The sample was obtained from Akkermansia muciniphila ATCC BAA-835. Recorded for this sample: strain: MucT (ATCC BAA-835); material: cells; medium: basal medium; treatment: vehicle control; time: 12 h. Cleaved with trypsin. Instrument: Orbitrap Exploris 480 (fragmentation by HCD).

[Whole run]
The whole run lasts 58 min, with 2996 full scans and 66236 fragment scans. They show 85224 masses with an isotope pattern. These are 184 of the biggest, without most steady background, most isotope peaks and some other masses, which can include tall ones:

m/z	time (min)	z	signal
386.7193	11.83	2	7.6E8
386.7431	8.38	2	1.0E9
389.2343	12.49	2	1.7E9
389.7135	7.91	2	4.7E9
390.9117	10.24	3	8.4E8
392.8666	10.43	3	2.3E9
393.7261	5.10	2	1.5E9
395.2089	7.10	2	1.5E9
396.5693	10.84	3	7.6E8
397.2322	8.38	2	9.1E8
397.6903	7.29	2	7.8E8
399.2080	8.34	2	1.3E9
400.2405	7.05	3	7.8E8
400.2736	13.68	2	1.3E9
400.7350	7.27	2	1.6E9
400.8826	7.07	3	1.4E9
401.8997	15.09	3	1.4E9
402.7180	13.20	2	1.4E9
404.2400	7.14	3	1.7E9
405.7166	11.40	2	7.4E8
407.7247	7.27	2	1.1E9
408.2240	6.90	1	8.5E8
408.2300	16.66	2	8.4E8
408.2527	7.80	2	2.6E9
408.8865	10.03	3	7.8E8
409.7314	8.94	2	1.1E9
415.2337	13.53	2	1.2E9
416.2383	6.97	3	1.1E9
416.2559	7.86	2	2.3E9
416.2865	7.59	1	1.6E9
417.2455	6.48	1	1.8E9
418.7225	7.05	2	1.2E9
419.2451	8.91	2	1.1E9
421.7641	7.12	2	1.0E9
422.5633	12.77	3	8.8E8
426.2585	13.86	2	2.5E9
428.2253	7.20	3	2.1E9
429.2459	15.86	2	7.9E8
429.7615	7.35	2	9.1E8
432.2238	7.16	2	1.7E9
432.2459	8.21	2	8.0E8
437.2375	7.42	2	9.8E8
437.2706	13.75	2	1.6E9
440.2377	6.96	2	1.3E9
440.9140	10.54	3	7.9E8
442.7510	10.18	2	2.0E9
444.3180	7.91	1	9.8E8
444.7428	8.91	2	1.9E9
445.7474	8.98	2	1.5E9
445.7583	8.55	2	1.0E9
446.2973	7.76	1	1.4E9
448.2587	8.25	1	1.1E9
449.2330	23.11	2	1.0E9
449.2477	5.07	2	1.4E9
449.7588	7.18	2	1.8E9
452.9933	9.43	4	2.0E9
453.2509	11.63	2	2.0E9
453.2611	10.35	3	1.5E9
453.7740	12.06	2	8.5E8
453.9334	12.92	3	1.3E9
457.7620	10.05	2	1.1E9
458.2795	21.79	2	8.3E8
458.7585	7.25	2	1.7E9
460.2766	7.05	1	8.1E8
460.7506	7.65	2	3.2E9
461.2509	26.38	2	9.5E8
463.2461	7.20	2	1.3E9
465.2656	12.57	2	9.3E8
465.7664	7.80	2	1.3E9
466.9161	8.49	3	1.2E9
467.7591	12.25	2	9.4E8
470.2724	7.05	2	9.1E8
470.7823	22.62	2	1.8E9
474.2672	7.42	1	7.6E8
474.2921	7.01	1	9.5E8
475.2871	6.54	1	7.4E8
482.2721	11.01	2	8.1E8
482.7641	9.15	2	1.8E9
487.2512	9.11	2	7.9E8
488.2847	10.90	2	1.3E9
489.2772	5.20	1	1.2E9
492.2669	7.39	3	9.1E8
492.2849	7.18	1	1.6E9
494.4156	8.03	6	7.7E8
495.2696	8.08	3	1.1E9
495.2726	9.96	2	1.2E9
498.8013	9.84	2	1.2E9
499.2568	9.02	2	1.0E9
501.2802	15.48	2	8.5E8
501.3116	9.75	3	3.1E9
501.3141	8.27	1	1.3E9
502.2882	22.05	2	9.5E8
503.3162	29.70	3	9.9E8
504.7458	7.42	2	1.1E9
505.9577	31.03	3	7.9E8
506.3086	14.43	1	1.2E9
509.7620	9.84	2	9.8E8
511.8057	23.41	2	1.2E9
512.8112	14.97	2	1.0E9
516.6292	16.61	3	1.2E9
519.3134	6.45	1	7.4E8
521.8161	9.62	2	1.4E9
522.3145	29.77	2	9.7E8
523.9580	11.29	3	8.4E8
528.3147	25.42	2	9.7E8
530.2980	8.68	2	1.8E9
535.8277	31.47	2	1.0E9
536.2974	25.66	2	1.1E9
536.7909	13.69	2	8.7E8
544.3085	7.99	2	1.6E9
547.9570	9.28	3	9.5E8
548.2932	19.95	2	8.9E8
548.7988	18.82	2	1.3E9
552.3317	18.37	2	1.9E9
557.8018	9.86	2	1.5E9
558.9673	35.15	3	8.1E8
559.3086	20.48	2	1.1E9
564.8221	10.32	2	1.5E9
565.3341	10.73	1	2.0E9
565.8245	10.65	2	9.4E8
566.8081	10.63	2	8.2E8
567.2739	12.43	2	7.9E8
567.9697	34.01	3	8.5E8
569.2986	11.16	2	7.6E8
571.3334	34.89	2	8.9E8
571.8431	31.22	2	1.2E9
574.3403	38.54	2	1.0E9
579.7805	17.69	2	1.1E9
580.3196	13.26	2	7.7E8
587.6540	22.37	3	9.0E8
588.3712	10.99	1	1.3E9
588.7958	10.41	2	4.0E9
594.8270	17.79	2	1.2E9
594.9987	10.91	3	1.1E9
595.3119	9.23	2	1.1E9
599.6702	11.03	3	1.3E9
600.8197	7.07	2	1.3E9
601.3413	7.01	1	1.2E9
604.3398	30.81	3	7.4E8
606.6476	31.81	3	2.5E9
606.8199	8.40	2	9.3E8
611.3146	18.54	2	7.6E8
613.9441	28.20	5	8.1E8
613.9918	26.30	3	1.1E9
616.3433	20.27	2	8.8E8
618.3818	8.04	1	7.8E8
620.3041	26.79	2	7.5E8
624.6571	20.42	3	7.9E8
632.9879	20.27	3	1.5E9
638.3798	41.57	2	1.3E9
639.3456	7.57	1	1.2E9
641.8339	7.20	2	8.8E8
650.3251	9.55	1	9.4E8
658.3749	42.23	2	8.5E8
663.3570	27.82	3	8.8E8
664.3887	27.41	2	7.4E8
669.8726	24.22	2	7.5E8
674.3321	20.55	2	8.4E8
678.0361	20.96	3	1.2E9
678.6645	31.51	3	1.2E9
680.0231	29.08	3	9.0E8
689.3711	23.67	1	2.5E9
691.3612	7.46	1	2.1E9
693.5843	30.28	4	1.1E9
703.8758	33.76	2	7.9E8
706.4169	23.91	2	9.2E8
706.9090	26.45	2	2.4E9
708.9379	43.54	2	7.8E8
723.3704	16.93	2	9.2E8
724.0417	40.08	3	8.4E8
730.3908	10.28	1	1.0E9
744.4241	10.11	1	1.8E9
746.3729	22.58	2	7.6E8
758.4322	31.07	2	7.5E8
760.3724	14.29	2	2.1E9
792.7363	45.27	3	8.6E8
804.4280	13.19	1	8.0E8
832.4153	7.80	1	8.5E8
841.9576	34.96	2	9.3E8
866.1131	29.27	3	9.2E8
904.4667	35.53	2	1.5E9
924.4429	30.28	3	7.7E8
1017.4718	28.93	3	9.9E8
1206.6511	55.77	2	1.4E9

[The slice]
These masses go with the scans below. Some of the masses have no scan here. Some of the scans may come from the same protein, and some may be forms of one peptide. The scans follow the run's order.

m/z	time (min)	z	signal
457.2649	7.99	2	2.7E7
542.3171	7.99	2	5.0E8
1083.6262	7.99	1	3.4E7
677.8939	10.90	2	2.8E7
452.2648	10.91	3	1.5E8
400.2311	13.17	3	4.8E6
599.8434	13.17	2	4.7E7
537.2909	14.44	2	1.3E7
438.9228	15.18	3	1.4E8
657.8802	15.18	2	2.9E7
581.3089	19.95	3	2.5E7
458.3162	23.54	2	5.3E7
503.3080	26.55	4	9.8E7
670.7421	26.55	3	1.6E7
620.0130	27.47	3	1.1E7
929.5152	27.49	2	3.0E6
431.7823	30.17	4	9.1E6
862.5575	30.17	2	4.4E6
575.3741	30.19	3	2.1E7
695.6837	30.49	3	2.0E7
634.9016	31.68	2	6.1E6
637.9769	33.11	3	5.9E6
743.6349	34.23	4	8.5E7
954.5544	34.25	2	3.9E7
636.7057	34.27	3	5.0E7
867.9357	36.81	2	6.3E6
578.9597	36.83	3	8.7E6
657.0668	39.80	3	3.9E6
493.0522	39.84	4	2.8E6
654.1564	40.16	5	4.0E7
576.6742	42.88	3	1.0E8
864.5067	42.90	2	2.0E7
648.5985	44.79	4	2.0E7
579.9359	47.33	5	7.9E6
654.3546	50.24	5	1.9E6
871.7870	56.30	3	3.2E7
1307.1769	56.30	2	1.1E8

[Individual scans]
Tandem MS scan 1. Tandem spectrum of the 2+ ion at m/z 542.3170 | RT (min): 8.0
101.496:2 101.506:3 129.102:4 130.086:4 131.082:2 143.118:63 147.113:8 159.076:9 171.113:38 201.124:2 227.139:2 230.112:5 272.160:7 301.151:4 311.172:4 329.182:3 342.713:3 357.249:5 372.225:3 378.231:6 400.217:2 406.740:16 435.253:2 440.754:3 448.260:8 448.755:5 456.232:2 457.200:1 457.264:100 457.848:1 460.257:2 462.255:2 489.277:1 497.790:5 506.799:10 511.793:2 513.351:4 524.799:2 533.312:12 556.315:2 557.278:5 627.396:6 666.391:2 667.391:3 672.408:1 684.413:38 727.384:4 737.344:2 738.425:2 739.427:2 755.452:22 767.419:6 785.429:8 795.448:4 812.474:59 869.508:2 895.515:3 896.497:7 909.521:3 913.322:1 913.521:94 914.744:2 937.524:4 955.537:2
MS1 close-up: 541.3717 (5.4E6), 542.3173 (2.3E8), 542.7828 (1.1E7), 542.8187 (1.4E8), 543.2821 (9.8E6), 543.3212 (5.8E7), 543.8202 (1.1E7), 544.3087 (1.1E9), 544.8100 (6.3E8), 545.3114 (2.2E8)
Ions assigned: 147.113 y1+ | 357.249 y3+ | 513.351 y4+ | 627.396 y5+ | 684.413 y6+ | 342.713 y6++ | 755.452 y7+ | 378.231 y7++ | 812.474 y8+ | 406.740 y8++ | 913.521 y9+ | 457.264 y9++ | 506.799 y10++ | 171.113 b2+ | 272.160 b3+ | 329.182 b4+ | 400.217 b5+ | 727.384 b8+ | 937.524 b10+ | 129.102 y1-H2O+ | 130.086 y1-NH3+ | 667.391 y6-NH3+ | 738.425 y7-NH3+ | 795.448 y8-NH3+ | 895.515 y9-H2O+ | 896.497 y9-NH3+ | 448.260 y9-H2O++ | 448.755 y9-NH3++ | 497.790 y10-H2O++ | 311.172 b4-H2O+ | 460.257 b10-H2O++ | 143.118 a2+ | 372.225 a5+ | 909.521 a10+ | 533.312 precursor-H2O++ | 131.082 int(TG-CO) | 159.076 int(TG) | 201.124 int(VT) | 230.112 int(TGA)
Top candidate: AVTGAGNRPLK (99%)

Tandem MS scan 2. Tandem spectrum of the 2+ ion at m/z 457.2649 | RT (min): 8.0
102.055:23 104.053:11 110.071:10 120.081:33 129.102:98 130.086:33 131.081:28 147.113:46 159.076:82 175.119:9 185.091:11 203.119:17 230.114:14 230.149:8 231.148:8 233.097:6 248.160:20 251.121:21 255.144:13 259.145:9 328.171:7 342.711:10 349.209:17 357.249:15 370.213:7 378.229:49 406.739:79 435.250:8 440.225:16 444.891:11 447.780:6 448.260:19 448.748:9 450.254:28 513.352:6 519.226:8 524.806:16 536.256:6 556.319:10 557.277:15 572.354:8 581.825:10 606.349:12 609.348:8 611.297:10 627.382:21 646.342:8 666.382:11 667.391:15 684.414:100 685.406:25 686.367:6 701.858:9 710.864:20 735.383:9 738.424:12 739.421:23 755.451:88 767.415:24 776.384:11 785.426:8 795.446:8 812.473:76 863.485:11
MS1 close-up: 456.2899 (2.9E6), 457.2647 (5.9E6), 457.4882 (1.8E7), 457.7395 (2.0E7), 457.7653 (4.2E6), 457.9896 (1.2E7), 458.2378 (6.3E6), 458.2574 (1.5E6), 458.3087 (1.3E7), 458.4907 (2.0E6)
Relative to scan 1, the neutral mass is about 170.10 Da lighter. The two peak together, so the shorter may have broken off the longer in the ion source. Shared peaks include that scan's y3+, y4+, y6+, y6++, y7+, y7++, y8+ and y8++. Moved by the same mass: scan 1's b4+ to 159.076 (b2+ here), b5+ to 230.114 (b3+ here), b8+ to 557.277 (b6+ here), b10+ to 767.415 (b8+ here).
Ions assigned: 147.113 y1+ | 357.249 y3+ | 513.352 y4+ | 684.414 y6+ | 342.711 y6++ | 755.451 y7+ | 378.229 y7++ | 812.473 y8+ | 406.739 y8++ | 159.076 b2+ | 230.114 b3+ | 557.277 b6+ | 767.415 b8+ | 129.102 y1-H2O+ | 130.086 y1-NH3+ | 667.391 y6-NH3+ | 738.424 y7-NH3+ | 795.446 y8-NH3+ | 131.081 a2+ | 739.421 a8+ | 448.260 precursor-H2O++ | 448.748 precursor-NH3++ | 328.171 int(GNR)
Top candidate: TGAGNRPLK (99%)

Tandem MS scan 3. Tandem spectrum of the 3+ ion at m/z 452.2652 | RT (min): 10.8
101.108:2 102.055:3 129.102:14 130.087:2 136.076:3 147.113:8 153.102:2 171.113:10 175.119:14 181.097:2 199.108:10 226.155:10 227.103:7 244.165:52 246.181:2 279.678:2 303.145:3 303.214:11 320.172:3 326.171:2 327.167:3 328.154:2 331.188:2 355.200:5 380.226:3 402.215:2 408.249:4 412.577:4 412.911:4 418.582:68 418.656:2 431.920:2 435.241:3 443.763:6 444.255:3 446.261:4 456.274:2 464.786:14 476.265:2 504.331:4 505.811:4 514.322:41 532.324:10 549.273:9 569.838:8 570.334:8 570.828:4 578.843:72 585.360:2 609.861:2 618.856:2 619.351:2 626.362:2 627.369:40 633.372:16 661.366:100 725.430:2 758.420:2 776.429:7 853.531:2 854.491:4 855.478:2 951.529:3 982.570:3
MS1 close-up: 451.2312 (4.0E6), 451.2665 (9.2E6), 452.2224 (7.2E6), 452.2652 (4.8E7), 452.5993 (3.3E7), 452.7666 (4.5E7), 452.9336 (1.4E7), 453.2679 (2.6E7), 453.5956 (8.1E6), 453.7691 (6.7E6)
Ions assigned: 175.119 y1+ | 303.214 y2+ | 408.249 y6++ | 464.786 y7++ | 514.322 y8++ | 578.843 y9++ | 627.369 y10++ | 418.582 y10+++ | 199.108 b2+ | 328.154 b3+ | 456.274 y7-NH3++ | 505.811 y8-NH3++ | 569.838 y9-H2O++ | 570.334 y9-NH3++ | 618.856 y10-NH3++ | 181.097 b2-H2O+ | 171.113 a2+ | 446.261 precursor-H2O+++ | 326.171 int(PEV) | 101.108 immonium K | 102.055 immonium E
Top candidate: TPEVIIRNEKR (99%)

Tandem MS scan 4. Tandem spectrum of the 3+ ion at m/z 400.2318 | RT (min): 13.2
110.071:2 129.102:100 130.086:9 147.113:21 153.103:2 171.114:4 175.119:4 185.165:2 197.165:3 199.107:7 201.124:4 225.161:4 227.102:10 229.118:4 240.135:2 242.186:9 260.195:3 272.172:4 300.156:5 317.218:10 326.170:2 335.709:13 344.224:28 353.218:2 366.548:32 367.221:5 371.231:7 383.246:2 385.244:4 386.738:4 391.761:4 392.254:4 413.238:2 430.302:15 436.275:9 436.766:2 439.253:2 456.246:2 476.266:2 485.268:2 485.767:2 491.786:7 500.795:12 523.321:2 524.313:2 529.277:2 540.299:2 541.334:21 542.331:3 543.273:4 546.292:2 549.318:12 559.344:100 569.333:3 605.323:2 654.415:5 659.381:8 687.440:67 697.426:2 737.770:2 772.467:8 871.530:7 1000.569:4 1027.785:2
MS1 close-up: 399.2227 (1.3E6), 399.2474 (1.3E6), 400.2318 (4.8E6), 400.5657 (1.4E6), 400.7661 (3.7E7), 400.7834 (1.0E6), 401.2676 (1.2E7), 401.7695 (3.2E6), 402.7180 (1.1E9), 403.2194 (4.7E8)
Compared with scan 3, this peptide measures about 156.10 Da lighter. Recurring here: scan 3's b2+. Shifted by that mass, divided by the ion's charge: that scan's y2+ to 147.113 (y1+ here), y7++ to 386.738 (y6++ here), y8++ to 436.275 (y7++ here), y9++ to 500.795 (y8++ here), y10++ to 549.318 (y9++ here).
Ions assigned: 147.113 y1+ | 546.292 y4+ | 659.381 y5+ | 772.467 y6+ | 386.738 y6++ | 871.530 y7+ | 436.275 y7++ | 1000.569 y8+ | 500.795 y8++ | 549.318 y9++ | 366.548 y9+++ | 199.107 b2+ | 540.299 b5+ | 129.102 y1-H2O+ | 130.086 y1-NH3+ | 529.277 y4-NH3+ | 491.786 y8-H2O++ | 171.114 a2+ | 300.156 a3+
Top candidate: TPEVIIRNEK (99%)
Likely co-fragmented peptide: LKELGLK, 2+, precursor 400.77. Ions: 242.186 b2+ | 260.195 y2+ | 317.218 y3+ | 371.231 b3+ | 430.302 y4+ | 541.334 b5+ | 559.344 y5+ | 654.415 b6+ | 687.440 y6+

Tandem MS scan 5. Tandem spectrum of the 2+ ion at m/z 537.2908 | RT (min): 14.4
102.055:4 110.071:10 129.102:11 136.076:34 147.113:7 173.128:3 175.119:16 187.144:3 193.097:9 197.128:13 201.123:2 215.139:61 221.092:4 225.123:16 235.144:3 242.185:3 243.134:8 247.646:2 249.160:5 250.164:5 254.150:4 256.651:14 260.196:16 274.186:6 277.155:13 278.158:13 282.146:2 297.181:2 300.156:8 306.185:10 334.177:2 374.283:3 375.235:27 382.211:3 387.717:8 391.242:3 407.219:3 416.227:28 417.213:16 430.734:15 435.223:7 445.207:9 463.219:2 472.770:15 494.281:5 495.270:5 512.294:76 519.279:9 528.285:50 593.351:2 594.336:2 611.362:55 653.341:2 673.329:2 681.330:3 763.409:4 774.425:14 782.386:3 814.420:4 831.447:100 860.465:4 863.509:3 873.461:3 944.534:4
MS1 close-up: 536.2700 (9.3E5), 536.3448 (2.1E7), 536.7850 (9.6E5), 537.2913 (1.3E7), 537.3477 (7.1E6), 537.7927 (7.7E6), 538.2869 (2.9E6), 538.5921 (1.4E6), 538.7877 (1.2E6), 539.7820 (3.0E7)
Ions assigned: 175.119 y1+ | 274.186 y2+ | 375.235 y3+ | 512.294 y4+ | 256.651 y4++ | 611.362 y5+ | 306.185 y5++ | 774.425 y6+ | 387.717 y6++ | 831.447 y7+ | 416.227 y7++ | 944.534 y8+ | 472.770 y8++ | 243.134 b2+ | 300.156 b3+ | 463.219 b4+ | 494.281 y4-H2O+ | 495.270 y4-NH3+ | 247.646 y4-H2O++ | 593.351 y5-H2O+ | 594.336 y5-NH3+ | 297.181 y5-H2O++ | 814.420 y7-NH3+ | 407.219 y7-H2O++ | 225.123 b2-H2O+ | 282.146 b3-H2O+ | 445.207 b4-H2O+ | 681.330 b6-H2O+ | 782.386 b7-H2O+ | 102.055 a1+ | 215.139 a2+ | 435.223 a4+ | 528.285 precursor-H2O++ | 173.128 int(TV-CO) | 193.097 int(GY-CO) | 201.123 int(TV) | 221.092 int(GY) | 334.177 int(LGY) | 110.071 immonium H | 136.076 immonium Y
Top candidate: ELGYVHTVR (99%)

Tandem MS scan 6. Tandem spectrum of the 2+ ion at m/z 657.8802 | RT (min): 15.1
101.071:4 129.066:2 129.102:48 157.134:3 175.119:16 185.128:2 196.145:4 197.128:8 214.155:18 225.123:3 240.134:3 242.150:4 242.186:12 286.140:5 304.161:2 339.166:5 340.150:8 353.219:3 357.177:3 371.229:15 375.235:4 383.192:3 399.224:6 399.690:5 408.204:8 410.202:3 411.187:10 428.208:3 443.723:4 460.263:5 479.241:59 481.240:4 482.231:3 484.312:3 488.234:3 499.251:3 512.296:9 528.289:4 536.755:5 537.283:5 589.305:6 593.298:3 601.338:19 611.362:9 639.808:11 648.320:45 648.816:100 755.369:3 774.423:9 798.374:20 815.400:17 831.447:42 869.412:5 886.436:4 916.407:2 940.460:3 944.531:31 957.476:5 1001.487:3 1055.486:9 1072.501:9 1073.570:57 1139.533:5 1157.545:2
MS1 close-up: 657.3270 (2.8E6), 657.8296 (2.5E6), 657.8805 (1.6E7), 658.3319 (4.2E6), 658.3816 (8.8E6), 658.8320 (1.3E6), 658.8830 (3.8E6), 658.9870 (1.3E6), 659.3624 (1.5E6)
Against scan 5, the neutral mass is about 241.18 Da heavier. The peaks in common include that scan's y1+, y3+, y4+, y5+, y6+, y7+ and y8+. Shifted by that mass: that scan's b2+ to 484.312 (b4+ here).
Ions assigned: 175.119 y1+ | 375.235 y3+ | 512.296 y4+ | 611.362 y5+ | 774.423 y6+ | 831.447 y7+ | 944.531 y8+ | 1073.570 y9+ | 601.338 y10++ | 242.186 b2+ | 371.229 b3+ | 484.312 b4+ | 528.289 y9-H2O++ | 353.219 b3-H2O+
Top candidate: LKELGYVHTVR (99%)

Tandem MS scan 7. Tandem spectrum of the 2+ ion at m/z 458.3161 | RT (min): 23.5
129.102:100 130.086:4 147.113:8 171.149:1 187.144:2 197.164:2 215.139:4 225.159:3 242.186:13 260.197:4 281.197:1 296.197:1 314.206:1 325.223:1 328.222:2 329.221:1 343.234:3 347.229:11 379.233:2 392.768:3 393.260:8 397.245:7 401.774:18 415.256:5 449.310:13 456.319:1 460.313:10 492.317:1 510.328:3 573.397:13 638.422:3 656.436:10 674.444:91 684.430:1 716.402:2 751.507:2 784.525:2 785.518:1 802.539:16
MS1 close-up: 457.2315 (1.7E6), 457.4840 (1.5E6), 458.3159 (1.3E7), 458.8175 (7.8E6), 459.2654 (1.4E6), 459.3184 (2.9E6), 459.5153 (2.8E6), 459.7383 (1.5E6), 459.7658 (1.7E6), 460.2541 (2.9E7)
Ions assigned: 147.113 y1+ | 260.197 y2+ | 347.229 y3+ | 460.313 y4+ | 573.397 y5+ | 674.444 y6+ | 802.539 y7+ | 401.774 y7++ | 242.186 b2+ | 343.234 b3+ | 456.319 b4+ | 656.436 b6+ | 129.102 y1-H2O+ | 130.086 y1-NH3+ | 329.221 y3-H2O+ | 784.525 y7-H2O+ | 785.518 y7-NH3+ | 392.768 y7-H2O++ | 393.260 y7-NH3++ | 225.159 b2-NH3+ | 325.223 b3-H2O+ | 638.422 b6-H2O+ | 751.507 b7-H2O+ | 449.310 precursor-H2O++ | 187.144 int(TL-CO) | 215.139 int(TL) | 296.197 int(LLS-H2O) | 314.206 int(LLS) | 328.222 int(TLL) | 415.256 int(TLLS)
Top candidate: LKTLLSLK (99%)

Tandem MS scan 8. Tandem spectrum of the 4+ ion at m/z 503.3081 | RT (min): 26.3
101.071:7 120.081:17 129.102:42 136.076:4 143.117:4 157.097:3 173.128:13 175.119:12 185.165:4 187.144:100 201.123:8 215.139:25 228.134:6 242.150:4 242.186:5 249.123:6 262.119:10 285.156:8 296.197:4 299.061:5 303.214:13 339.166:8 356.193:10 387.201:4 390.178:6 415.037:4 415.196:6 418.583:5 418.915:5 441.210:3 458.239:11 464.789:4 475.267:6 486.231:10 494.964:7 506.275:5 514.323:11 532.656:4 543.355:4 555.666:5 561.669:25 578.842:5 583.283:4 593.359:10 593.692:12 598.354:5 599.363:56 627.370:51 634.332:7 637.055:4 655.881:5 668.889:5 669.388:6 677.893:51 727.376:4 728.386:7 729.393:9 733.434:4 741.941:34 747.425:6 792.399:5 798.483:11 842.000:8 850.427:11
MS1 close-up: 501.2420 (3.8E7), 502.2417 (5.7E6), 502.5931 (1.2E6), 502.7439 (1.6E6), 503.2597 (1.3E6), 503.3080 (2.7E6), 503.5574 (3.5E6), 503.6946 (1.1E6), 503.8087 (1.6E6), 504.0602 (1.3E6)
Against scan 3, the neutral mass is about 655.43 Da heavier. Recurring here: that scan's y1+, y2+, y7++, y8++, y9++, y10++ and y10+++.
Ions assigned: 175.119 y1+ | 303.214 y2+ | 464.789 y7++ | 514.323 y8++ | 578.842 y9++ | 627.370 y10++ | 418.583 y10+++ | 677.893 y11++ | 741.941 y12++ | 494.964 y12+++ | 798.483 y13++ | 532.656 y13+++ | 842.000 y14++ | 561.669 y14+++ | 599.363 y15+++ | 637.055 y16+++ | 215.139 b2+ | 668.889 y11-H2O++ | 733.434 y12-NH3++ | 187.144 a2+ | 173.128 int(LS-CO) | 201.123 int(LS) | 242.186 int(LK) | 418.915 y10+++ M+1 | 669.388 y11-H2O++ M+1
Top candidate: TLLSLKTPEVIIRNEKR (99%)

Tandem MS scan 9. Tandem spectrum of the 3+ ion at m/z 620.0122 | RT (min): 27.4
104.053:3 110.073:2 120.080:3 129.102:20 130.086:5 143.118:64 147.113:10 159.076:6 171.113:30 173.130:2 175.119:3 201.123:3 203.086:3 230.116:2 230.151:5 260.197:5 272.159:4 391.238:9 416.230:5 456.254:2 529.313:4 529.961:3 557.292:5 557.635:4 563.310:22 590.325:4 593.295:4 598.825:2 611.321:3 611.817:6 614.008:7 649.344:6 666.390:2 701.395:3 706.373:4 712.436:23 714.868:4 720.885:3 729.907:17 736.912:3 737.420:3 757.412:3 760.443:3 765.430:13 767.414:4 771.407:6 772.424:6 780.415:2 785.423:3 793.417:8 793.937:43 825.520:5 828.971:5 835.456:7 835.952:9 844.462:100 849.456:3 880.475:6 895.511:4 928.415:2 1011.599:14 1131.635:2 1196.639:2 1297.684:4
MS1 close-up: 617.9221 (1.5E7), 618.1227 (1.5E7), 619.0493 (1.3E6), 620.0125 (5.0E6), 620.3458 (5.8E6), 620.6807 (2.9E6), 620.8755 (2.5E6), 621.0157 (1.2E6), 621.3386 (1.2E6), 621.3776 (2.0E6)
Relative to scan 1, this peptide measures about 774.40 Da heavier. Shared peaks include that scan's b2+, b3+ and y1+. Moved by the same mass, divided by the ion's charge: scan 1's y3+ to 1131.635 (y10+ here), y6++ to 729.907 (y13++ here), y7++ to 765.430 (y14++ here), y8++ to 793.937 (y15++ here), y9++ to 844.462 (y16++ here).
Ions assigned: 147.113 y1+ | 260.197 y2+ | 391.238 y3+ | 593.295 y5+ | 706.373 y6+ | 793.417 y7+ | 1131.635 y10+ | 701.395 y12++ | 729.907 y13++ | 765.430 y14++ | 793.937 y15++ | 844.462 y16++ | 563.310 y16+++ | 171.113 b2+ | 272.159 b3+ | 129.102 y1-H2O+ | 130.086 y1-NH3+ | 785.423 y15-NH3++ | 835.456 y16-H2O++ | 835.952 y16-NH3++ | 143.118 a2+ | 614.008 precursor-H2O+++ | 159.076 int(TG) | 173.130 int(VT-CO) | 201.123 int(VT) | 230.116 int(TGA) | 104.053 immonium M
Top candidate: AVTGAGNRPLKSLSDMLK (99%)

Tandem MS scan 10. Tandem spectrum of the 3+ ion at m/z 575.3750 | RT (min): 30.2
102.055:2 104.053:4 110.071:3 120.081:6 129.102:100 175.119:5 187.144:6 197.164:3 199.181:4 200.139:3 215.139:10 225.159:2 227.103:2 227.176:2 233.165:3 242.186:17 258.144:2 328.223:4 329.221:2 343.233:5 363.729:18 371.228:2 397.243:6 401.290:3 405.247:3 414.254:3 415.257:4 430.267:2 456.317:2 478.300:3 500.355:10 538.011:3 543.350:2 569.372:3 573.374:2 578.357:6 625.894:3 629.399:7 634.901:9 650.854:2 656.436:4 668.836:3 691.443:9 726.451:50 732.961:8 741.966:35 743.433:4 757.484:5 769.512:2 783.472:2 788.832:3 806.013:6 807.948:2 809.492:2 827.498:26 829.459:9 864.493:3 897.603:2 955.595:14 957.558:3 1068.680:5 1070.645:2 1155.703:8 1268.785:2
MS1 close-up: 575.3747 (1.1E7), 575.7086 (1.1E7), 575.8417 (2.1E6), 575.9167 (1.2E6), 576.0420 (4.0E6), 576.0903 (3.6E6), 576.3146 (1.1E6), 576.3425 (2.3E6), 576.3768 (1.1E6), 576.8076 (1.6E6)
Compared with scan 7, the neutral mass is about 808.49 Da heavier. The peaks in common include scan 7's b2+, b3+, b4+ and b6+. Moved by the same mass, divided by the ion's charge: scan 7's y1+ to 955.595 (y8+ here), y2+ to 1068.680 (y9+ here), y3+ to 1155.703 (y10+ here), y4+ to 1268.785 (y11+ here), y7++ to 806.013 (y14++ here).
Ions assigned: 175.119 y1+ | 401.290 y3+ | 500.355 y4+ | 629.399 y5+ | 726.451 y6+ | 363.729 y6++ | 827.498 y7+ | 414.254 y7++ | 955.595 y8+ | 478.300 y8++ | 1068.680 y9+ | 1155.703 y10+ | 578.357 y10++ | 1268.785 y11+ | 634.901 y11++ | 691.443 y12++ | 741.966 y13++ | 806.013 y14++ | 242.186 b2+ | 343.233 b3+ | 456.317 b4+ | 656.436 b6+ | 769.512 b7+ | 809.492 y7-H2O+ | 405.247 y7-H2O++ | 625.894 y11-H2O++ | 732.961 y13-H2O++ | 225.159 b2-NH3+ | 569.372 precursor-H2O+++ | 187.144 int(TL-CO) | 199.181 int(LL-CO) | 215.139 int(TL) | 227.103 int(PE) | 227.176 int(LL) | 328.223 int(TLL) | 329.221 int(SLK) | 415.257 int(TLLS) | 430.267 int(SLKT) | 102.055 immonium E
Top candidate: LKTLLSLKTPEVIIR (99%)

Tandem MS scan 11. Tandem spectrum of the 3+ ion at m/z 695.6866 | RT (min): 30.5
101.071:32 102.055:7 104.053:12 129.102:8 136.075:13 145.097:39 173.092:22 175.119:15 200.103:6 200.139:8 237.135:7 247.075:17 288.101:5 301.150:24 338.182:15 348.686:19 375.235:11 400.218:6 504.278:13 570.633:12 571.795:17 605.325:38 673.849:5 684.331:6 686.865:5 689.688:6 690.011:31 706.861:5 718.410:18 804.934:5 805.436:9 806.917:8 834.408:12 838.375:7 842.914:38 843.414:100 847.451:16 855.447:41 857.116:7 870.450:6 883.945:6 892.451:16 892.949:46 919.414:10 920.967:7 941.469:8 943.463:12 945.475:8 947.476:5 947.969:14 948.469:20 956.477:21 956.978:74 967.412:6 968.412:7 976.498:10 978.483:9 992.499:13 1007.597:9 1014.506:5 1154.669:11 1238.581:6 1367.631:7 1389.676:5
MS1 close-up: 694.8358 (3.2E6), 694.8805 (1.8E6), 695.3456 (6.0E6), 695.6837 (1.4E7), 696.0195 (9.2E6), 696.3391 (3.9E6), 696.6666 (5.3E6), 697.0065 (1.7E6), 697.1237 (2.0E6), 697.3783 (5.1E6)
Ions assigned: 175.119 y1+ | 375.235 y3+ | 504.278 y4+ | 605.325 y5+ | 718.410 y6+ | 847.451 y7+ | 976.498 y8+ | 842.914 y13++ | 892.451 y14++ | 956.477 y15++ | 173.092 b2+ | 301.150 b3+ | 400.218 b4+ | 945.475 b8+ | 947.476 y15-H2O++ | 947.969 y15-NH3++ | 145.097 a2+ | 838.375 int(PREYYE) | 101.071 immonium Q | 102.055 immonium E | 136.075 immonium Y | 843.414 y13++ M+1 | 892.949 y14++ M+1 | 948.469 y15-NH3++ M+1 | 956.978 y15++ M+1
Top candidate: TAQVPREYYEELTETVR isolated at M+1 (90%)

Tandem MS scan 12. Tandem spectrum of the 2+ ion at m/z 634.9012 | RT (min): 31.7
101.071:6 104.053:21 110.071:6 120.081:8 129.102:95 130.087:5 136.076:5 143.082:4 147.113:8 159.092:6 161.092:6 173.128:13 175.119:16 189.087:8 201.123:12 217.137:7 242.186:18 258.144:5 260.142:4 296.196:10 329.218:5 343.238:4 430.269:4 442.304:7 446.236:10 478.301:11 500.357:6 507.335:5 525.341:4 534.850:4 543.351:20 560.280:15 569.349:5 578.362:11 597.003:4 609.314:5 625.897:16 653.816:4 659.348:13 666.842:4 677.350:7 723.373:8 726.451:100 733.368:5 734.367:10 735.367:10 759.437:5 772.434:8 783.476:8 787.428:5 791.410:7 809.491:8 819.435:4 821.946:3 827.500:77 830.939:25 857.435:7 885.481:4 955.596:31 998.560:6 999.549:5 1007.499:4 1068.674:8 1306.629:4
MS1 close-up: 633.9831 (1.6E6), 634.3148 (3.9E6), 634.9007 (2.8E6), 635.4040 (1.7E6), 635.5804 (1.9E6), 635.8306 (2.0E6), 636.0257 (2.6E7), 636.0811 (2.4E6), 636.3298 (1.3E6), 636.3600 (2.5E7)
Against scan 10, this peptide measures about 455.32 Da lighter. The peaks in common include that scan's y1+, y4+, y6+, y7+, y8+, y8++, y9+ and y10++. Moved by the same mass: that scan's b6+ to 201.123 (b2+ here).
Ions assigned: 175.119 y1+ | 500.357 y4+ | 726.451 y6+ | 827.500 y7+ | 955.596 y8+ | 478.301 y8++ | 1068.674 y9+ | 534.850 y9++ | 578.362 y10++ | 201.123 b2+ | 442.304 b4+ | 543.351 b5+ | 809.491 y7-H2O+ | 569.349 y10-H2O++ | 296.196 b3-H2O+ | 525.341 b5-H2O+ | 173.128 a2+ | 625.897 precursor-H2O++ | 242.186 int(LK) | 329.218 int(SLK) | 430.269 int(SLKT)
Top candidate: LSLKTPEVIIR (99%)

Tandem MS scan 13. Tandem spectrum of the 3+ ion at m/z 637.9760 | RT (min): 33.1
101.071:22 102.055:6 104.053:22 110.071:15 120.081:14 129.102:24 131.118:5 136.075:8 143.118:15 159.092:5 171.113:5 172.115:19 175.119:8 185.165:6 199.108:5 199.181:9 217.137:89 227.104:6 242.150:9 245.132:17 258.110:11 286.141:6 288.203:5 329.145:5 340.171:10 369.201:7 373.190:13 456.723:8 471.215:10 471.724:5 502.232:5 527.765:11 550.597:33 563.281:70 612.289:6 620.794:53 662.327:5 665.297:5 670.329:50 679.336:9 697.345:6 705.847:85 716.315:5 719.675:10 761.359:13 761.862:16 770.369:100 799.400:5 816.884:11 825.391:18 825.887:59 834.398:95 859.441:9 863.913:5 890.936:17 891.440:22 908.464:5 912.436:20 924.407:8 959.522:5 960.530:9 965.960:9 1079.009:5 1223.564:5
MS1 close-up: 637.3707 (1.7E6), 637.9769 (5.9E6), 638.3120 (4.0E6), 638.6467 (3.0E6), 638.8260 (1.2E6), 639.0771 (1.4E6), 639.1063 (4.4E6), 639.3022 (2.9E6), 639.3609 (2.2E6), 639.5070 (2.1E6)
Ions assigned: 175.119 y1+ | 369.201 y3+ | 679.336 y6+ | 340.171 y6++ | 471.215 y8++ | 527.765 y9++ | 563.281 y10++ | 620.794 y11++ | 670.329 y12++ | 705.847 y13++ | 770.369 y14++ | 834.398 y15++ | 890.936 y16++ | 245.132 b2+ | 373.190 b3+ | 502.232 b4+ | 924.407 y8-NH3+ | 1223.564 y11-NH3+ | 761.359 y14-H2O++ | 761.862 y14-NH3++ | 825.391 y15-H2O++ | 825.887 y15-NH3++ | 217.137 a2+ | 143.118 int(AV-CO) | 171.113 int(AV) | 242.150 int(LQ) | 258.110 int(QE) | 286.141 int(AVD) | 329.145 int(QEA) | 101.071 immonium Q | 102.055 immonium E | 104.053 immonium M | 110.071 immonium H | 120.081 immonium F | 891.440 y16++ M+1
Top candidate: MLQEAVDALFDN[-17.0265]GRHGR (70%)

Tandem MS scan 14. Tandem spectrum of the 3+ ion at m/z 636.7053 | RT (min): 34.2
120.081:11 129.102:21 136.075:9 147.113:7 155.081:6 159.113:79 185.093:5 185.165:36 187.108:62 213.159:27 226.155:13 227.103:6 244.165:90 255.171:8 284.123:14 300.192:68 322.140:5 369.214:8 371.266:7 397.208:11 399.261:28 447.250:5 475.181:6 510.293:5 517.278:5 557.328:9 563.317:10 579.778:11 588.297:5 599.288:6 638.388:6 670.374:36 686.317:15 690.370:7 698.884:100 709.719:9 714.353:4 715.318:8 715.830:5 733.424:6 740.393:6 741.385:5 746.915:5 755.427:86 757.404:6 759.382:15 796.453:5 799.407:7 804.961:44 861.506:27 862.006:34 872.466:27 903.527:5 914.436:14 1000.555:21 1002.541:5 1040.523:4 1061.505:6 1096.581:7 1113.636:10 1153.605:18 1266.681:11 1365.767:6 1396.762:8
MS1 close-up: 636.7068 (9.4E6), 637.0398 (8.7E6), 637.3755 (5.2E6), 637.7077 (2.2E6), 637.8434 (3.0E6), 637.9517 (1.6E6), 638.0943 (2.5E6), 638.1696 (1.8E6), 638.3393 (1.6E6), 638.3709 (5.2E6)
Ions assigned: 147.113 y1+ | 244.165 y2+ | 517.278 y5+ | 759.382 y7+ | 872.466 y8+ | 1000.555 y9+ | 1113.636 y10+ | 557.328 y10++ | 670.374 y12++ | 1396.762 y13+ | 698.884 y13++ | 755.427 y14++ | 804.961 y15++ | 861.506 y16++ | 187.108 b2+ | 300.192 b3+ | 399.261 b4+ | 129.102 y1-H2O+ | 226.155 y2-H2O+ | 690.370 y13-NH3++ | 746.915 y14-NH3++ | 796.453 y15-NH3++ | 159.113 a2+ | 371.266 a4+ | 155.081 int(GP) | 185.165 int(VI-CO) | 213.159 int(VI) | 227.103 int(PE) | 284.123 int(GPE) | 397.208 int(IGPE) | 862.006 y16++ M+1
Top candidate: SVIVIGPELKLNQCGLPK (99%)

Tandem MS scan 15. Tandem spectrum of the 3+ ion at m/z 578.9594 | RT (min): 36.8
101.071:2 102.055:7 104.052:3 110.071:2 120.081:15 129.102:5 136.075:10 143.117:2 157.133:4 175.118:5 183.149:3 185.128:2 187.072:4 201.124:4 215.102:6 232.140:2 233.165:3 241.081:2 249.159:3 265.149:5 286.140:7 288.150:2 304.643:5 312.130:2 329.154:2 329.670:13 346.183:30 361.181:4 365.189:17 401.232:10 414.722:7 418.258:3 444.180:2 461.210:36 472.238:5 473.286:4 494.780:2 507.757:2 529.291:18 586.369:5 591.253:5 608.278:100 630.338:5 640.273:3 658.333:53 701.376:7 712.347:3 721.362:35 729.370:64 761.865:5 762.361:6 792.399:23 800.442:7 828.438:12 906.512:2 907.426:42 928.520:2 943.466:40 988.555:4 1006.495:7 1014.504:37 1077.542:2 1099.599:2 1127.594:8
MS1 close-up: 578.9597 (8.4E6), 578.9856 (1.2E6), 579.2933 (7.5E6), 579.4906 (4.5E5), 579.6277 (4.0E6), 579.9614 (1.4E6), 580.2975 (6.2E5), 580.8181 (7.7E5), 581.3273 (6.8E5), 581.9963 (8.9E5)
Ions assigned: 175.118 y1+ | 232.140 y2+ | 346.183 y3+ | 461.210 y4+ | 608.278 y5+ | 304.643 y5++ | 721.362 y6+ | 361.181 y6++ | 792.399 y7+ | 907.426 y8+ | 1006.495 y9+ | 288.150 b2+ | 401.232 b3+ | 529.291 b4+ | 265.149 b4++ | 658.333 b5+ | 329.670 b5++ | 729.370 b6+ | 365.189 b6++ | 828.438 b7+ | 414.722 b7++ | 943.466 b8+ | 472.238 b8++ | 1014.504 b9+ | 507.757 b9++ | 1127.594 b10+ | 329.154 y3-NH3+ | 444.180 y4-NH3+ | 591.253 y5-NH3+ | 712.347 b6-NH3+ | 630.338 a5+ | 701.376 a6+ | 800.442 a7+ | 1099.599 a10+ | 157.133 int(AL-CO) | 185.128 int(AL) | 187.072 int(DA) | 215.102 int(VD) | 286.140 int(AVD) | 101.071 immonium Q | 102.055 immonium E | 104.052 immonium M | 120.081 immonium F
Top candidate: RMLQEAVDALFDNGR (99%)

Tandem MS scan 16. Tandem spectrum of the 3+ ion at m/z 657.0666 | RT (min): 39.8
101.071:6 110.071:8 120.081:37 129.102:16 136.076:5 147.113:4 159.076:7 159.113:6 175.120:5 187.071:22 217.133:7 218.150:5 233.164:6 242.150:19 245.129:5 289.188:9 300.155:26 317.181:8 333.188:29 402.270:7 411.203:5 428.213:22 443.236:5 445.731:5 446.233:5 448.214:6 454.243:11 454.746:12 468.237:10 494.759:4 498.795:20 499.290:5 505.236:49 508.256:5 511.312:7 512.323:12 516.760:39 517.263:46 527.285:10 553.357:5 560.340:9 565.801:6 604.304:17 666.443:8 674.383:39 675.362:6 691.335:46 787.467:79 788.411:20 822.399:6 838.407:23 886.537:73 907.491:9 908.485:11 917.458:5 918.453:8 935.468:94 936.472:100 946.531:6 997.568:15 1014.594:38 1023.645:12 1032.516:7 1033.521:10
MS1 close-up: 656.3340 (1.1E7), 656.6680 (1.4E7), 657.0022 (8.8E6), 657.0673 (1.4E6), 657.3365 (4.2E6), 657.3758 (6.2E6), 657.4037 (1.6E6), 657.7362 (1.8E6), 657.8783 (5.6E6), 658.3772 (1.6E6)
Ions assigned: 147.113 y1+ | 553.357 y4+ | 666.443 y5+ | 1023.645 y8+ | 512.323 y8++ | 946.531 b8+ | 129.102 y1-H2O+ | 110.071 immonium H | 120.081 immonium F
Top candidate: KMALILFEPFIIHRLK (90%)
Likely co-fragmented peptide: DALQVLNSALAAK, 2+, precursor 657.37. Ions: 187.071 b2+ | 218.150 y2+ | 289.188 y3+ | 300.155 b3+ | 402.270 y4+ | 428.213 b4+ | 527.285 b5+ | 560.340 y6+ | 674.383 y7+ | 787.467 y8+ | 886.537 y9+ | 1014.594 y10+

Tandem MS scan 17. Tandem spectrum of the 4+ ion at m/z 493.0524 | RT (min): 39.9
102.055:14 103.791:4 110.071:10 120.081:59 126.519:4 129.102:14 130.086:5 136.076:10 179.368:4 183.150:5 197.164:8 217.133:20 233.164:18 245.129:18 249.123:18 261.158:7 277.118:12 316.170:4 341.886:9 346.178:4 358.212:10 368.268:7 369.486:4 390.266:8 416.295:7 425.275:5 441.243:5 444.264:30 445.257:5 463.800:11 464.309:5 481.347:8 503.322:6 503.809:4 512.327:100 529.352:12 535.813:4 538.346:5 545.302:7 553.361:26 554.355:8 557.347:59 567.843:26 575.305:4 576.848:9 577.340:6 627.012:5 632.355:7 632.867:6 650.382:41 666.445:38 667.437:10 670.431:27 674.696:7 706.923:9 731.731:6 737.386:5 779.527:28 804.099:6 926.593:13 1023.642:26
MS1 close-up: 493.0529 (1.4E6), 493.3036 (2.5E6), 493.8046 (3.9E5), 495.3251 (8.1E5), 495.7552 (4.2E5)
The same neutral mass as scan 16, at another charge and at about the same time. Shared peaks include that scan's y4+, y5+, y8+ and y8++.
Ions assigned: 416.295 y3+ | 553.361 y4+ | 666.445 y5+ | 779.527 y6+ | 390.266 y6++ | 926.593 y7+ | 463.800 y7++ | 1023.642 y8+ | 512.327 y8++ | 341.886 y8+++ | 576.848 y9++ | 650.382 y10++ | 706.923 y11++ | 444.264 b4+ | 557.347 b5+ | 670.431 b6+ | 129.102 y1-H2O+ | 130.086 y1-NH3+ | 503.809 y8-NH3++ | 567.843 y9-H2O++ | 529.352 a5+ | 217.133 int(PF-CO) | 233.164 int(LF-CO) | 245.129 int(PF) | 249.123 int(FE-CO) | 261.158 int(LF) | 277.118 int(FE) | 316.170 int(MAL) | 358.212 int(PFI) | 102.055 immonium E | 110.071 immonium H | 120.081 immonium F
Top candidate: KMALILFEPFIIHRLK (99%)

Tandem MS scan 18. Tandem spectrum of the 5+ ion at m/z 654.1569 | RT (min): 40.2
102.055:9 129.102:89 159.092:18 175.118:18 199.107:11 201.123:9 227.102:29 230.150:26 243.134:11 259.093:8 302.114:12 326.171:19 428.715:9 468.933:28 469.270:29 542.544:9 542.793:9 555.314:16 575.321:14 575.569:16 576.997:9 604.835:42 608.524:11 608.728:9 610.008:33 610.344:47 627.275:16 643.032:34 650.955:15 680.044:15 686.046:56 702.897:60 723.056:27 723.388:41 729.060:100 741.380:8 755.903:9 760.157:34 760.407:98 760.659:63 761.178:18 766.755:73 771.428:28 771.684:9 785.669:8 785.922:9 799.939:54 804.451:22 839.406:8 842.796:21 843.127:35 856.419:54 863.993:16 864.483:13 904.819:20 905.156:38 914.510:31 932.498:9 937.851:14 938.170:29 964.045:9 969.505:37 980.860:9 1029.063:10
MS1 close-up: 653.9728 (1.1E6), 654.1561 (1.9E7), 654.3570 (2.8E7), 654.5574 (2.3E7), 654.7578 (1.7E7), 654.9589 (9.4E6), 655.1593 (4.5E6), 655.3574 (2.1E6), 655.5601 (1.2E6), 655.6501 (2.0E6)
Ions assigned: 175.118 y1+ | 604.835 y10++ | 702.897 y12++ | 468.933 y12+++ | 771.428 y13++ | 799.939 y14++ | 863.993 y15++ | 914.510 y16++ | 610.008 y16+++ | 964.045 y17++ | 643.032 y17+++ | 686.046 y18+++ | 729.060 y19+++ | 766.755 y20+++ | 804.451 y21+++ | 842.796 y22+++ | 904.819 y23+++ | 937.851 y24+++ | 980.860 y25+++ | 230.150 b2+ | 555.314 b5+ | 856.419 b7+ | 428.715 b7++ | 969.505 b8+ | 723.388 b6-H2O+ | 199.107 int(TP) | 201.123 int(VT) | 227.102 int(PE) | 243.134 int(LE) | 259.093 int(EE) | 302.114 int(WD) | 326.171 int(PEV) | 627.275 int(PEVWD) | 102.055 immonium E | 159.092 immonium W | 469.270 y12+++ M+1 | 610.344 y16+++ M+1 | 843.127 y22+++ M+1 | 905.156 y23+++ M+1
Top candidate: KTPEVWDILEEVTKGHPVMLNRAPTLHR (99%)

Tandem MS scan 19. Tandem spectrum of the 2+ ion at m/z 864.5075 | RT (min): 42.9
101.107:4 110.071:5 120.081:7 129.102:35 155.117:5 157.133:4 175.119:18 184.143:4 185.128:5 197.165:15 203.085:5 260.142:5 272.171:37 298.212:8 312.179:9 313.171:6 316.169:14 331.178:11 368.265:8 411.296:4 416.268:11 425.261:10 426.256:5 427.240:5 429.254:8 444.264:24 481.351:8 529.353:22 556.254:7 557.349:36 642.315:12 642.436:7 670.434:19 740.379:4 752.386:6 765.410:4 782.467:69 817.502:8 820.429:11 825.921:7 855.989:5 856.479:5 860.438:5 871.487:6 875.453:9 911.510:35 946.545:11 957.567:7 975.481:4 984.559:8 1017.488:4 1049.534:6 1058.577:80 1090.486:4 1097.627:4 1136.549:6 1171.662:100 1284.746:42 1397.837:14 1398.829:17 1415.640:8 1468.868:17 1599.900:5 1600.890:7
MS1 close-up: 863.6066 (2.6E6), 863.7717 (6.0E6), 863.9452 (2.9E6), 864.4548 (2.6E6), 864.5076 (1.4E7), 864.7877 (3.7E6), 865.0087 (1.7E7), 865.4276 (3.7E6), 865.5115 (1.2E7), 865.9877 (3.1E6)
Relative to scan 16, this peptide measures about 241.18 Da lighter. Shared peaks include scan 16's b8+. Shifted by that mass: scan 16's y4+ to 312.179 (y2+ here), y5+ to 425.261 (y3+ here), y8+ to 782.467 (y6+ here).
Ions assigned: 175.119 y1+ | 312.179 y2+ | 425.261 y3+ | 782.467 y6+ | 911.510 y7+ | 1058.577 y8+ | 1171.662 y9+ | 1284.746 y10+ | 1397.837 y11+ | 1468.868 y12+ | 1599.900 y13+ | 260.142 b2+ | 331.178 b3+ | 444.264 b4+ | 557.349 b5+ | 670.434 b6+ | 817.502 b7+ | 946.545 b8+ | 313.171 b3-H2O+ | 426.256 b4-H2O+ | 427.240 b4-NH3+ | 1398.829 b12-H2O+ | 101.107 a1+ | 416.268 a4+ | 529.353 a5+ | 642.436 a6+ | 855.989 precursor-NH3++ | 157.133 int(AL-CO) | 185.128 int(AL) | 203.085 int(MA) | 298.212 int(ALI) | 316.169 int(MAL) | 411.296 int(ALIL) | 429.254 int(MALI) | 110.071 immonium H | 120.081 immonium F | 1600.890 y13+ M+1
Top candidate: KMALILFEPFIIHR (99%)

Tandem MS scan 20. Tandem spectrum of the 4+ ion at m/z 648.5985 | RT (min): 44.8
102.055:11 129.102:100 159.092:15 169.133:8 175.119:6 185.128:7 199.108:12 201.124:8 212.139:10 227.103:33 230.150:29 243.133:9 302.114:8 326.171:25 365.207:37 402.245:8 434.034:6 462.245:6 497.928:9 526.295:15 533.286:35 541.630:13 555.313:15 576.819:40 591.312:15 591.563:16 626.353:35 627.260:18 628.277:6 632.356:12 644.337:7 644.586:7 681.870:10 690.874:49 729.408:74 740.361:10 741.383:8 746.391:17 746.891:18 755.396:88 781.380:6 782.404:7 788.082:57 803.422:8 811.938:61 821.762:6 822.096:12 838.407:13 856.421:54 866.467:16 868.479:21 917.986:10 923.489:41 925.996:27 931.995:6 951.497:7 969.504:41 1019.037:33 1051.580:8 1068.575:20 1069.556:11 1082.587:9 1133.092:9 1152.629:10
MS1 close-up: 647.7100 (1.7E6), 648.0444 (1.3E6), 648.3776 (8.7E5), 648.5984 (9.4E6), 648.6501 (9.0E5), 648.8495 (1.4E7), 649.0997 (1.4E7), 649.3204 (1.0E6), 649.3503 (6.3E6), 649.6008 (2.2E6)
Compared with scan 18, this peptide measures about 675.38 Da lighter. The peaks in common include that scan's b2+, b5+, b7+, b8+ and y1+. Shifted by that mass, divided by the ion's charge: that scan's y12++ to 365.207 (y6++ here), y14++ to 462.245 (y8++ here), y15++ to 526.295 (y9++ here), y16++ to 576.819 (y10++ here), y17++ to 626.353 (y11++ here).
Ions assigned: 175.119 y1+ | 402.245 y3+ | 533.286 y4+ | 632.356 y5+ | 729.408 y6+ | 365.207 y6++ | 866.467 y7+ | 923.489 y8+ | 462.245 y8++ | 1051.580 y9+ | 526.295 y9++ | 1152.629 y10+ | 576.819 y10++ | 626.353 y11++ | 690.874 y12++ | 755.396 y13++ | 811.938 y14++ | 541.630 y14+++ | 868.479 y15++ | 925.996 y16++ | 1019.037 y17++ | 1068.575 y18++ | 1133.092 y19++ | 788.082 y20+++ | 591.312 y20++++ | 821.762 y21+++ | 230.150 b2+ | 555.313 b5+ | 856.421 b7+ | 969.504 b8+ | 1082.587 b9+ | 931.995 b16++ | 681.870 y12-H2O++ | 746.391 y13-H2O++ | 803.422 y14-NH3++ | 212.139 b2-H2O+ | 838.407 b7-H2O+ | 951.497 b8-H2O+ | 644.337 precursor-NH3++++ | 199.108 int(TP) | 201.124 int(VT) | 227.103 int(PE) | 243.133 int(LE) | 302.114 int(WD) | 326.171 int(PEV) | 740.361 int(PEVWDI) | 102.055 immonium E | 159.092 immonium W | 591.563 y20++++ M+1 | 644.586 precursor-NH3++++ M+1 | 746.891 y13-H2O++ M+1 | 822.096 y21+++ M+1
Top candidate: KTPEVWDILEEVTKGHPVMLNR (99%)

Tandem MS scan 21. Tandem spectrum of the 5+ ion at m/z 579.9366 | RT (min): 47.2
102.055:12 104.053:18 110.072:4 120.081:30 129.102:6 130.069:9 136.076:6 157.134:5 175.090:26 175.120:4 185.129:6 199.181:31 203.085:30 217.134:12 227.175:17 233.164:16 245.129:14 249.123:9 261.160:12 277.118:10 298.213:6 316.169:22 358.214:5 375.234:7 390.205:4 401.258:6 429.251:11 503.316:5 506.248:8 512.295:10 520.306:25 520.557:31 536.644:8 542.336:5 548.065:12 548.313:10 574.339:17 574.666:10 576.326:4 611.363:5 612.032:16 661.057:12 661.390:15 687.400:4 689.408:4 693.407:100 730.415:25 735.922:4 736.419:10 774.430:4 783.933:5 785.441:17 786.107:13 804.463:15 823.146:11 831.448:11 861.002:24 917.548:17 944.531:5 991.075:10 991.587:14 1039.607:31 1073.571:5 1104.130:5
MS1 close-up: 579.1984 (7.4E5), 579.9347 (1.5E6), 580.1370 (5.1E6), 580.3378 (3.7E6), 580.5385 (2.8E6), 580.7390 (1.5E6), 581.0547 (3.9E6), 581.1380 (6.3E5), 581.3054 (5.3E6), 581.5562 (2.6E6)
Compared with scan 6, this peptide measures about 1580.90 Da heavier. Shared peaks include scan 6's y1+, y3+, y4+, y5+, y6+, y7+, y8+ and y9+.
Ions assigned: 175.120 y1+ | 375.234 y3+ | 512.295 y4+ | 611.363 y5+ | 774.430 y6+ | 831.448 y7+ | 944.531 y8+ | 1073.571 y9+ | 735.922 y12++ | 804.463 y13++ | 536.644 y13+++ | 861.002 y14++ | 574.339 y14+++ | 917.548 y15++ | 612.032 y15+++ | 991.075 y16++ | 661.057 y16+++ | 1039.607 y17++ | 693.407 y17+++ | 1104.130 y18++ | 736.419 y18+++ | 785.441 y19+++ | 823.146 y20+++ | 203.085 b2+ | 316.169 b3+ | 429.251 b4+ | 542.336 b5+ | 689.408 b6+ | 358.214 y3-NH3+ | 175.090 a2+ | 401.258 a4+ | 576.326 precursor-H2O^5 | 157.134 int(AL-CO) | 185.129 int(AL) | 199.181 int(LI-CO) | 217.134 int(PF-CO) | 227.175 int(LI) | 233.164 int(LF-CO) | 245.129 int(PF) | 249.123 int(FE-CO) | 261.160 int(LF) | 277.118 int(FE) | 298.213 int(ALI) | 390.205 int(LFE) | 102.055 immonium E | 104.053 immonium M | 110.072 immonium H | 120.081 immonium F | 136.076 immonium Y | 661.390 y16+++ M+1
Top candidate: MALILFEPFIIHRLKELGYVHTVR (99%)

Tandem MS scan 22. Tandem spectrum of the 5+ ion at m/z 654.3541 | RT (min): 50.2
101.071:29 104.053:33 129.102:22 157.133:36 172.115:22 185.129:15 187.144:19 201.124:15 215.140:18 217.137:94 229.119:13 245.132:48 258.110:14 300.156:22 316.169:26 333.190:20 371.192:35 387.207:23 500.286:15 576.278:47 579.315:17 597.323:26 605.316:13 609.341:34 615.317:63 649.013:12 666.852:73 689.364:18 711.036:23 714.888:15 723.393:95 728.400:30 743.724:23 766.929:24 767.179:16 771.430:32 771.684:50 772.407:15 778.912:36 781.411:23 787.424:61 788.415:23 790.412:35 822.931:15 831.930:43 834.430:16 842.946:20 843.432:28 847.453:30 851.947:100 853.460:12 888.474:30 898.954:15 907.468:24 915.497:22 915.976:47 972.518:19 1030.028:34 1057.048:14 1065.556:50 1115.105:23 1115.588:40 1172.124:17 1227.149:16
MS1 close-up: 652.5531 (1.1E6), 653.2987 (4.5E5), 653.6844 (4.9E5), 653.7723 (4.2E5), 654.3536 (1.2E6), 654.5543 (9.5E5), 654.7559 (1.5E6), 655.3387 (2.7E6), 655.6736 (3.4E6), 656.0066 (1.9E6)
Ions assigned: 609.341 y10++ | 666.852 y11++ | 723.393 y12++ | 787.424 y13++ | 851.947 y14++ | 915.976 y15++ | 972.518 y16++ | 1030.028 y17++ | 1065.556 y18++ | 743.724 y19+++ | 781.411 y20+++ | 847.453 y22+++ | 245.132 b2+ | 316.169 b3+ | 387.207 b4+ | 500.286 b5+ | 615.317 b6+ | 728.400 b7+ | 129.102 y1-H2O+ | 714.888 y12-NH3++ | 778.912 y13-NH3++ | 842.946 y14-H2O++ | 843.432 y14-NH3++ | 907.468 y15-NH3++ | 1057.048 y18-NH3++ | 217.137 a2+ | 157.133 int(LA-CO) | 185.129 int(LA) | 187.144 int(TL-CO) | 201.124 int(ID-CO) | 215.140 int(TL) | 229.119 int(ID) | 258.110 int(QE) | 300.156 int(AID) | 371.192 int(LQE) | 597.323 int(PTLVAD) | 101.071 immonium Q | 104.053 immonium M
Top candidate: MLAAIDLPTLVADLQEQLDNTNSKQNKRK (99%)
Likely co-fragmented peptide: GMLTGLKDVMQTIGADWK, 3+, precursor 655.34. Ions: 333.190 y2+ | 576.278 y5+ | 689.364 y6+ | 790.412 y7+ | 915.497 b9+

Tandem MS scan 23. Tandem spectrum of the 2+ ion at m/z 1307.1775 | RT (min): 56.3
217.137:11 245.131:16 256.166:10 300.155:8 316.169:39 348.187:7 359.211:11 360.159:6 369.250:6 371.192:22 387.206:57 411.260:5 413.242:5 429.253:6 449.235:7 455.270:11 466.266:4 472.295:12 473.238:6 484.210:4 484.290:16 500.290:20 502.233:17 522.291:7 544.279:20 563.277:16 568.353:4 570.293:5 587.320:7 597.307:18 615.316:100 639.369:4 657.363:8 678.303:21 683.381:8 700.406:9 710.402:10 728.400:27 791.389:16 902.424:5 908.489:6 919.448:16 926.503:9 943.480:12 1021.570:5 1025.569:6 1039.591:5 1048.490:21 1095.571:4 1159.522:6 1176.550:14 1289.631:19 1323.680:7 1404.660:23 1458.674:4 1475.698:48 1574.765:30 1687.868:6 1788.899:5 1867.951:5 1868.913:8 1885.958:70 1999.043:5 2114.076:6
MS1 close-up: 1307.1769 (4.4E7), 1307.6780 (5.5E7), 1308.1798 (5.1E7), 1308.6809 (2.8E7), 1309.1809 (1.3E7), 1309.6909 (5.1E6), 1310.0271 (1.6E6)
Compared with scan 22, the neutral mass is about 654.39 Da lighter. Recurring here: that scan's b2+, b3+, b4+, b5+, b6+ and b7+.
Ions assigned: 348.187 y3+ | 449.235 y4+ | 563.277 y5+ | 678.303 y6+ | 791.389 y7+ | 919.448 y8+ | 1048.490 y9+ | 1176.550 y10+ | 1289.631 y11+ | 1404.660 y12+ | 1475.698 y13+ | 1574.765 y14+ | 1788.899 y16+ | 1885.958 y17+ | 943.480 y17++ | 1999.043 y18+ | 2114.076 y19+ | 245.131 b2+ | 316.169 b3+ | 387.206 b4+ | 500.290 b5+ | 615.316 b6+ | 728.400 b7+ | 926.503 b9+ | 1039.591 b10+ | 902.424 y8-NH3+ | 1159.522 y10-NH3+ | 1458.674 y13-NH3+ | 1867.951 y17-H2O+ | 1868.913 y17-NH3+ | 597.307 b6-H2O+ | 908.489 b9-H2O+ | 1021.570 b10-H2O+ | 217.137 a2+ | 359.211 a4+ | 472.295 a5+ | 587.320 a6+ | 700.406 a7+ | 256.166 int(LAA) | 300.155 int(AID) | 369.250 int(LAAI) | 371.192 int(LQE) | 411.260 int(PTLV) | 413.242 int(AIDL)
Top candidate: MLAAIDLPTLVADLQEQLDNTNSK (99%)

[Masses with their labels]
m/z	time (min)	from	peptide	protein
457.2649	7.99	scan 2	TGAGNRPLK	rpoC
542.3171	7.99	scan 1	AVTGAGNRPLK	rpoC
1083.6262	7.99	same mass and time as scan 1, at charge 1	AVTGAGNRPLK	rpoC
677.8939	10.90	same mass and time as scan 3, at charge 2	TPEVIIRNEKR	rpoC
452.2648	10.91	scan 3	TPEVIIRNEKR	rpoC
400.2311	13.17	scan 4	TPEVIIRNEK	rpoC
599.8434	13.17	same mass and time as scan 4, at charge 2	TPEVIIRNEK	rpoC
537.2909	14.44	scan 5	ELGYVHTVR	rpoC
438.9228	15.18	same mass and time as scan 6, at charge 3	LKELGYVHTVR	rpoC
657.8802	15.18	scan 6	LKELGYVHTVR	rpoC
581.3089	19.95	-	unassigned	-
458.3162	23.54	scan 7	LKTLLSLK	rpoC
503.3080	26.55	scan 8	TLLSLKTPEVIIRNEKR	rpoC
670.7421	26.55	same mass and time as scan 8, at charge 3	TLLSLKTPEVIIRNEKR	rpoC
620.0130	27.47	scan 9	AVTGAGNRPLKSLSDMLK	rpoC
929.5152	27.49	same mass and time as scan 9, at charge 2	AVTGAGNRPLKSLSDMLK	rpoC
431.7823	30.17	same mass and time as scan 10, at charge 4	LKTLLSLKTPEVIIR	rpoC
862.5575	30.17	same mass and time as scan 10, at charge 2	LKTLLSLKTPEVIIR	rpoC
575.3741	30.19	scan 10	LKTLLSLKTPEVIIR	rpoC
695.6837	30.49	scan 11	TAQVPREYYEELTETVR isolated at M+1	Uncharacterized protein (B2UL22)
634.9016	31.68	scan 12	LSLKTPEVIIR	rpoC
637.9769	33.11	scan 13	MLQEAVDALFDN[-17.0265]GRHGR (uncertain)	rpoC, if the peptide is right
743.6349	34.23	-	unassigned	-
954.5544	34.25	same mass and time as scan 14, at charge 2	SVIVIGPELKLNQCGLPK	rpoC
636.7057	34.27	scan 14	SVIVIGPELKLNQCGLPK	rpoC
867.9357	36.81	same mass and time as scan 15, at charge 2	RMLQEAVDALFDNGR	rpoC
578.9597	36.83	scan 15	RMLQEAVDALFDNGR	rpoC
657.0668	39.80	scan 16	KMALILFEPFIIHRLK	rpoC
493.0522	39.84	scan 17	KMALILFEPFIIHRLK	rpoC
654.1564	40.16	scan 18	KTPEVWDILEEVTKGHPVMLNRAPTLHR	rpoC
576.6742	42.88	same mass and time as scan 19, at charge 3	KMALILFEPFIIHR	rpoC
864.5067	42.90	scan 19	KMALILFEPFIIHR	rpoC
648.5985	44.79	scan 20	KTPEVWDILEEVTKGHPVMLNR	rpoC
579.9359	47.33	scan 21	MALILFEPFIIHRLKELGYVHTVR	rpoC
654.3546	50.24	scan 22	MLAAIDLPTLVADLQEQLDNTNSKQNKRK	rpoC
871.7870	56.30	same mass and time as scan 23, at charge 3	MLAAIDLPTLVADLQEQLDNTNSK	rpoC
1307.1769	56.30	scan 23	MLAAIDLPTLVADLQEQLDNTNSK	rpoC

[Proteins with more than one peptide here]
- Scans 1, 2, 3, 4, 5, 6, 7, 8, 9, 10, 12, 14, 15, 16, 17, 18, 19, 20, 21, 22 and 23: 20 peptides of DNA-directed RNA polymerase subunit beta' (rpoC, B2UQY1). These scans cover residues 192-220, 283-315, 319-336, 357-399 and 408-435 of its 1398 residues. Scan 13 may belong here too.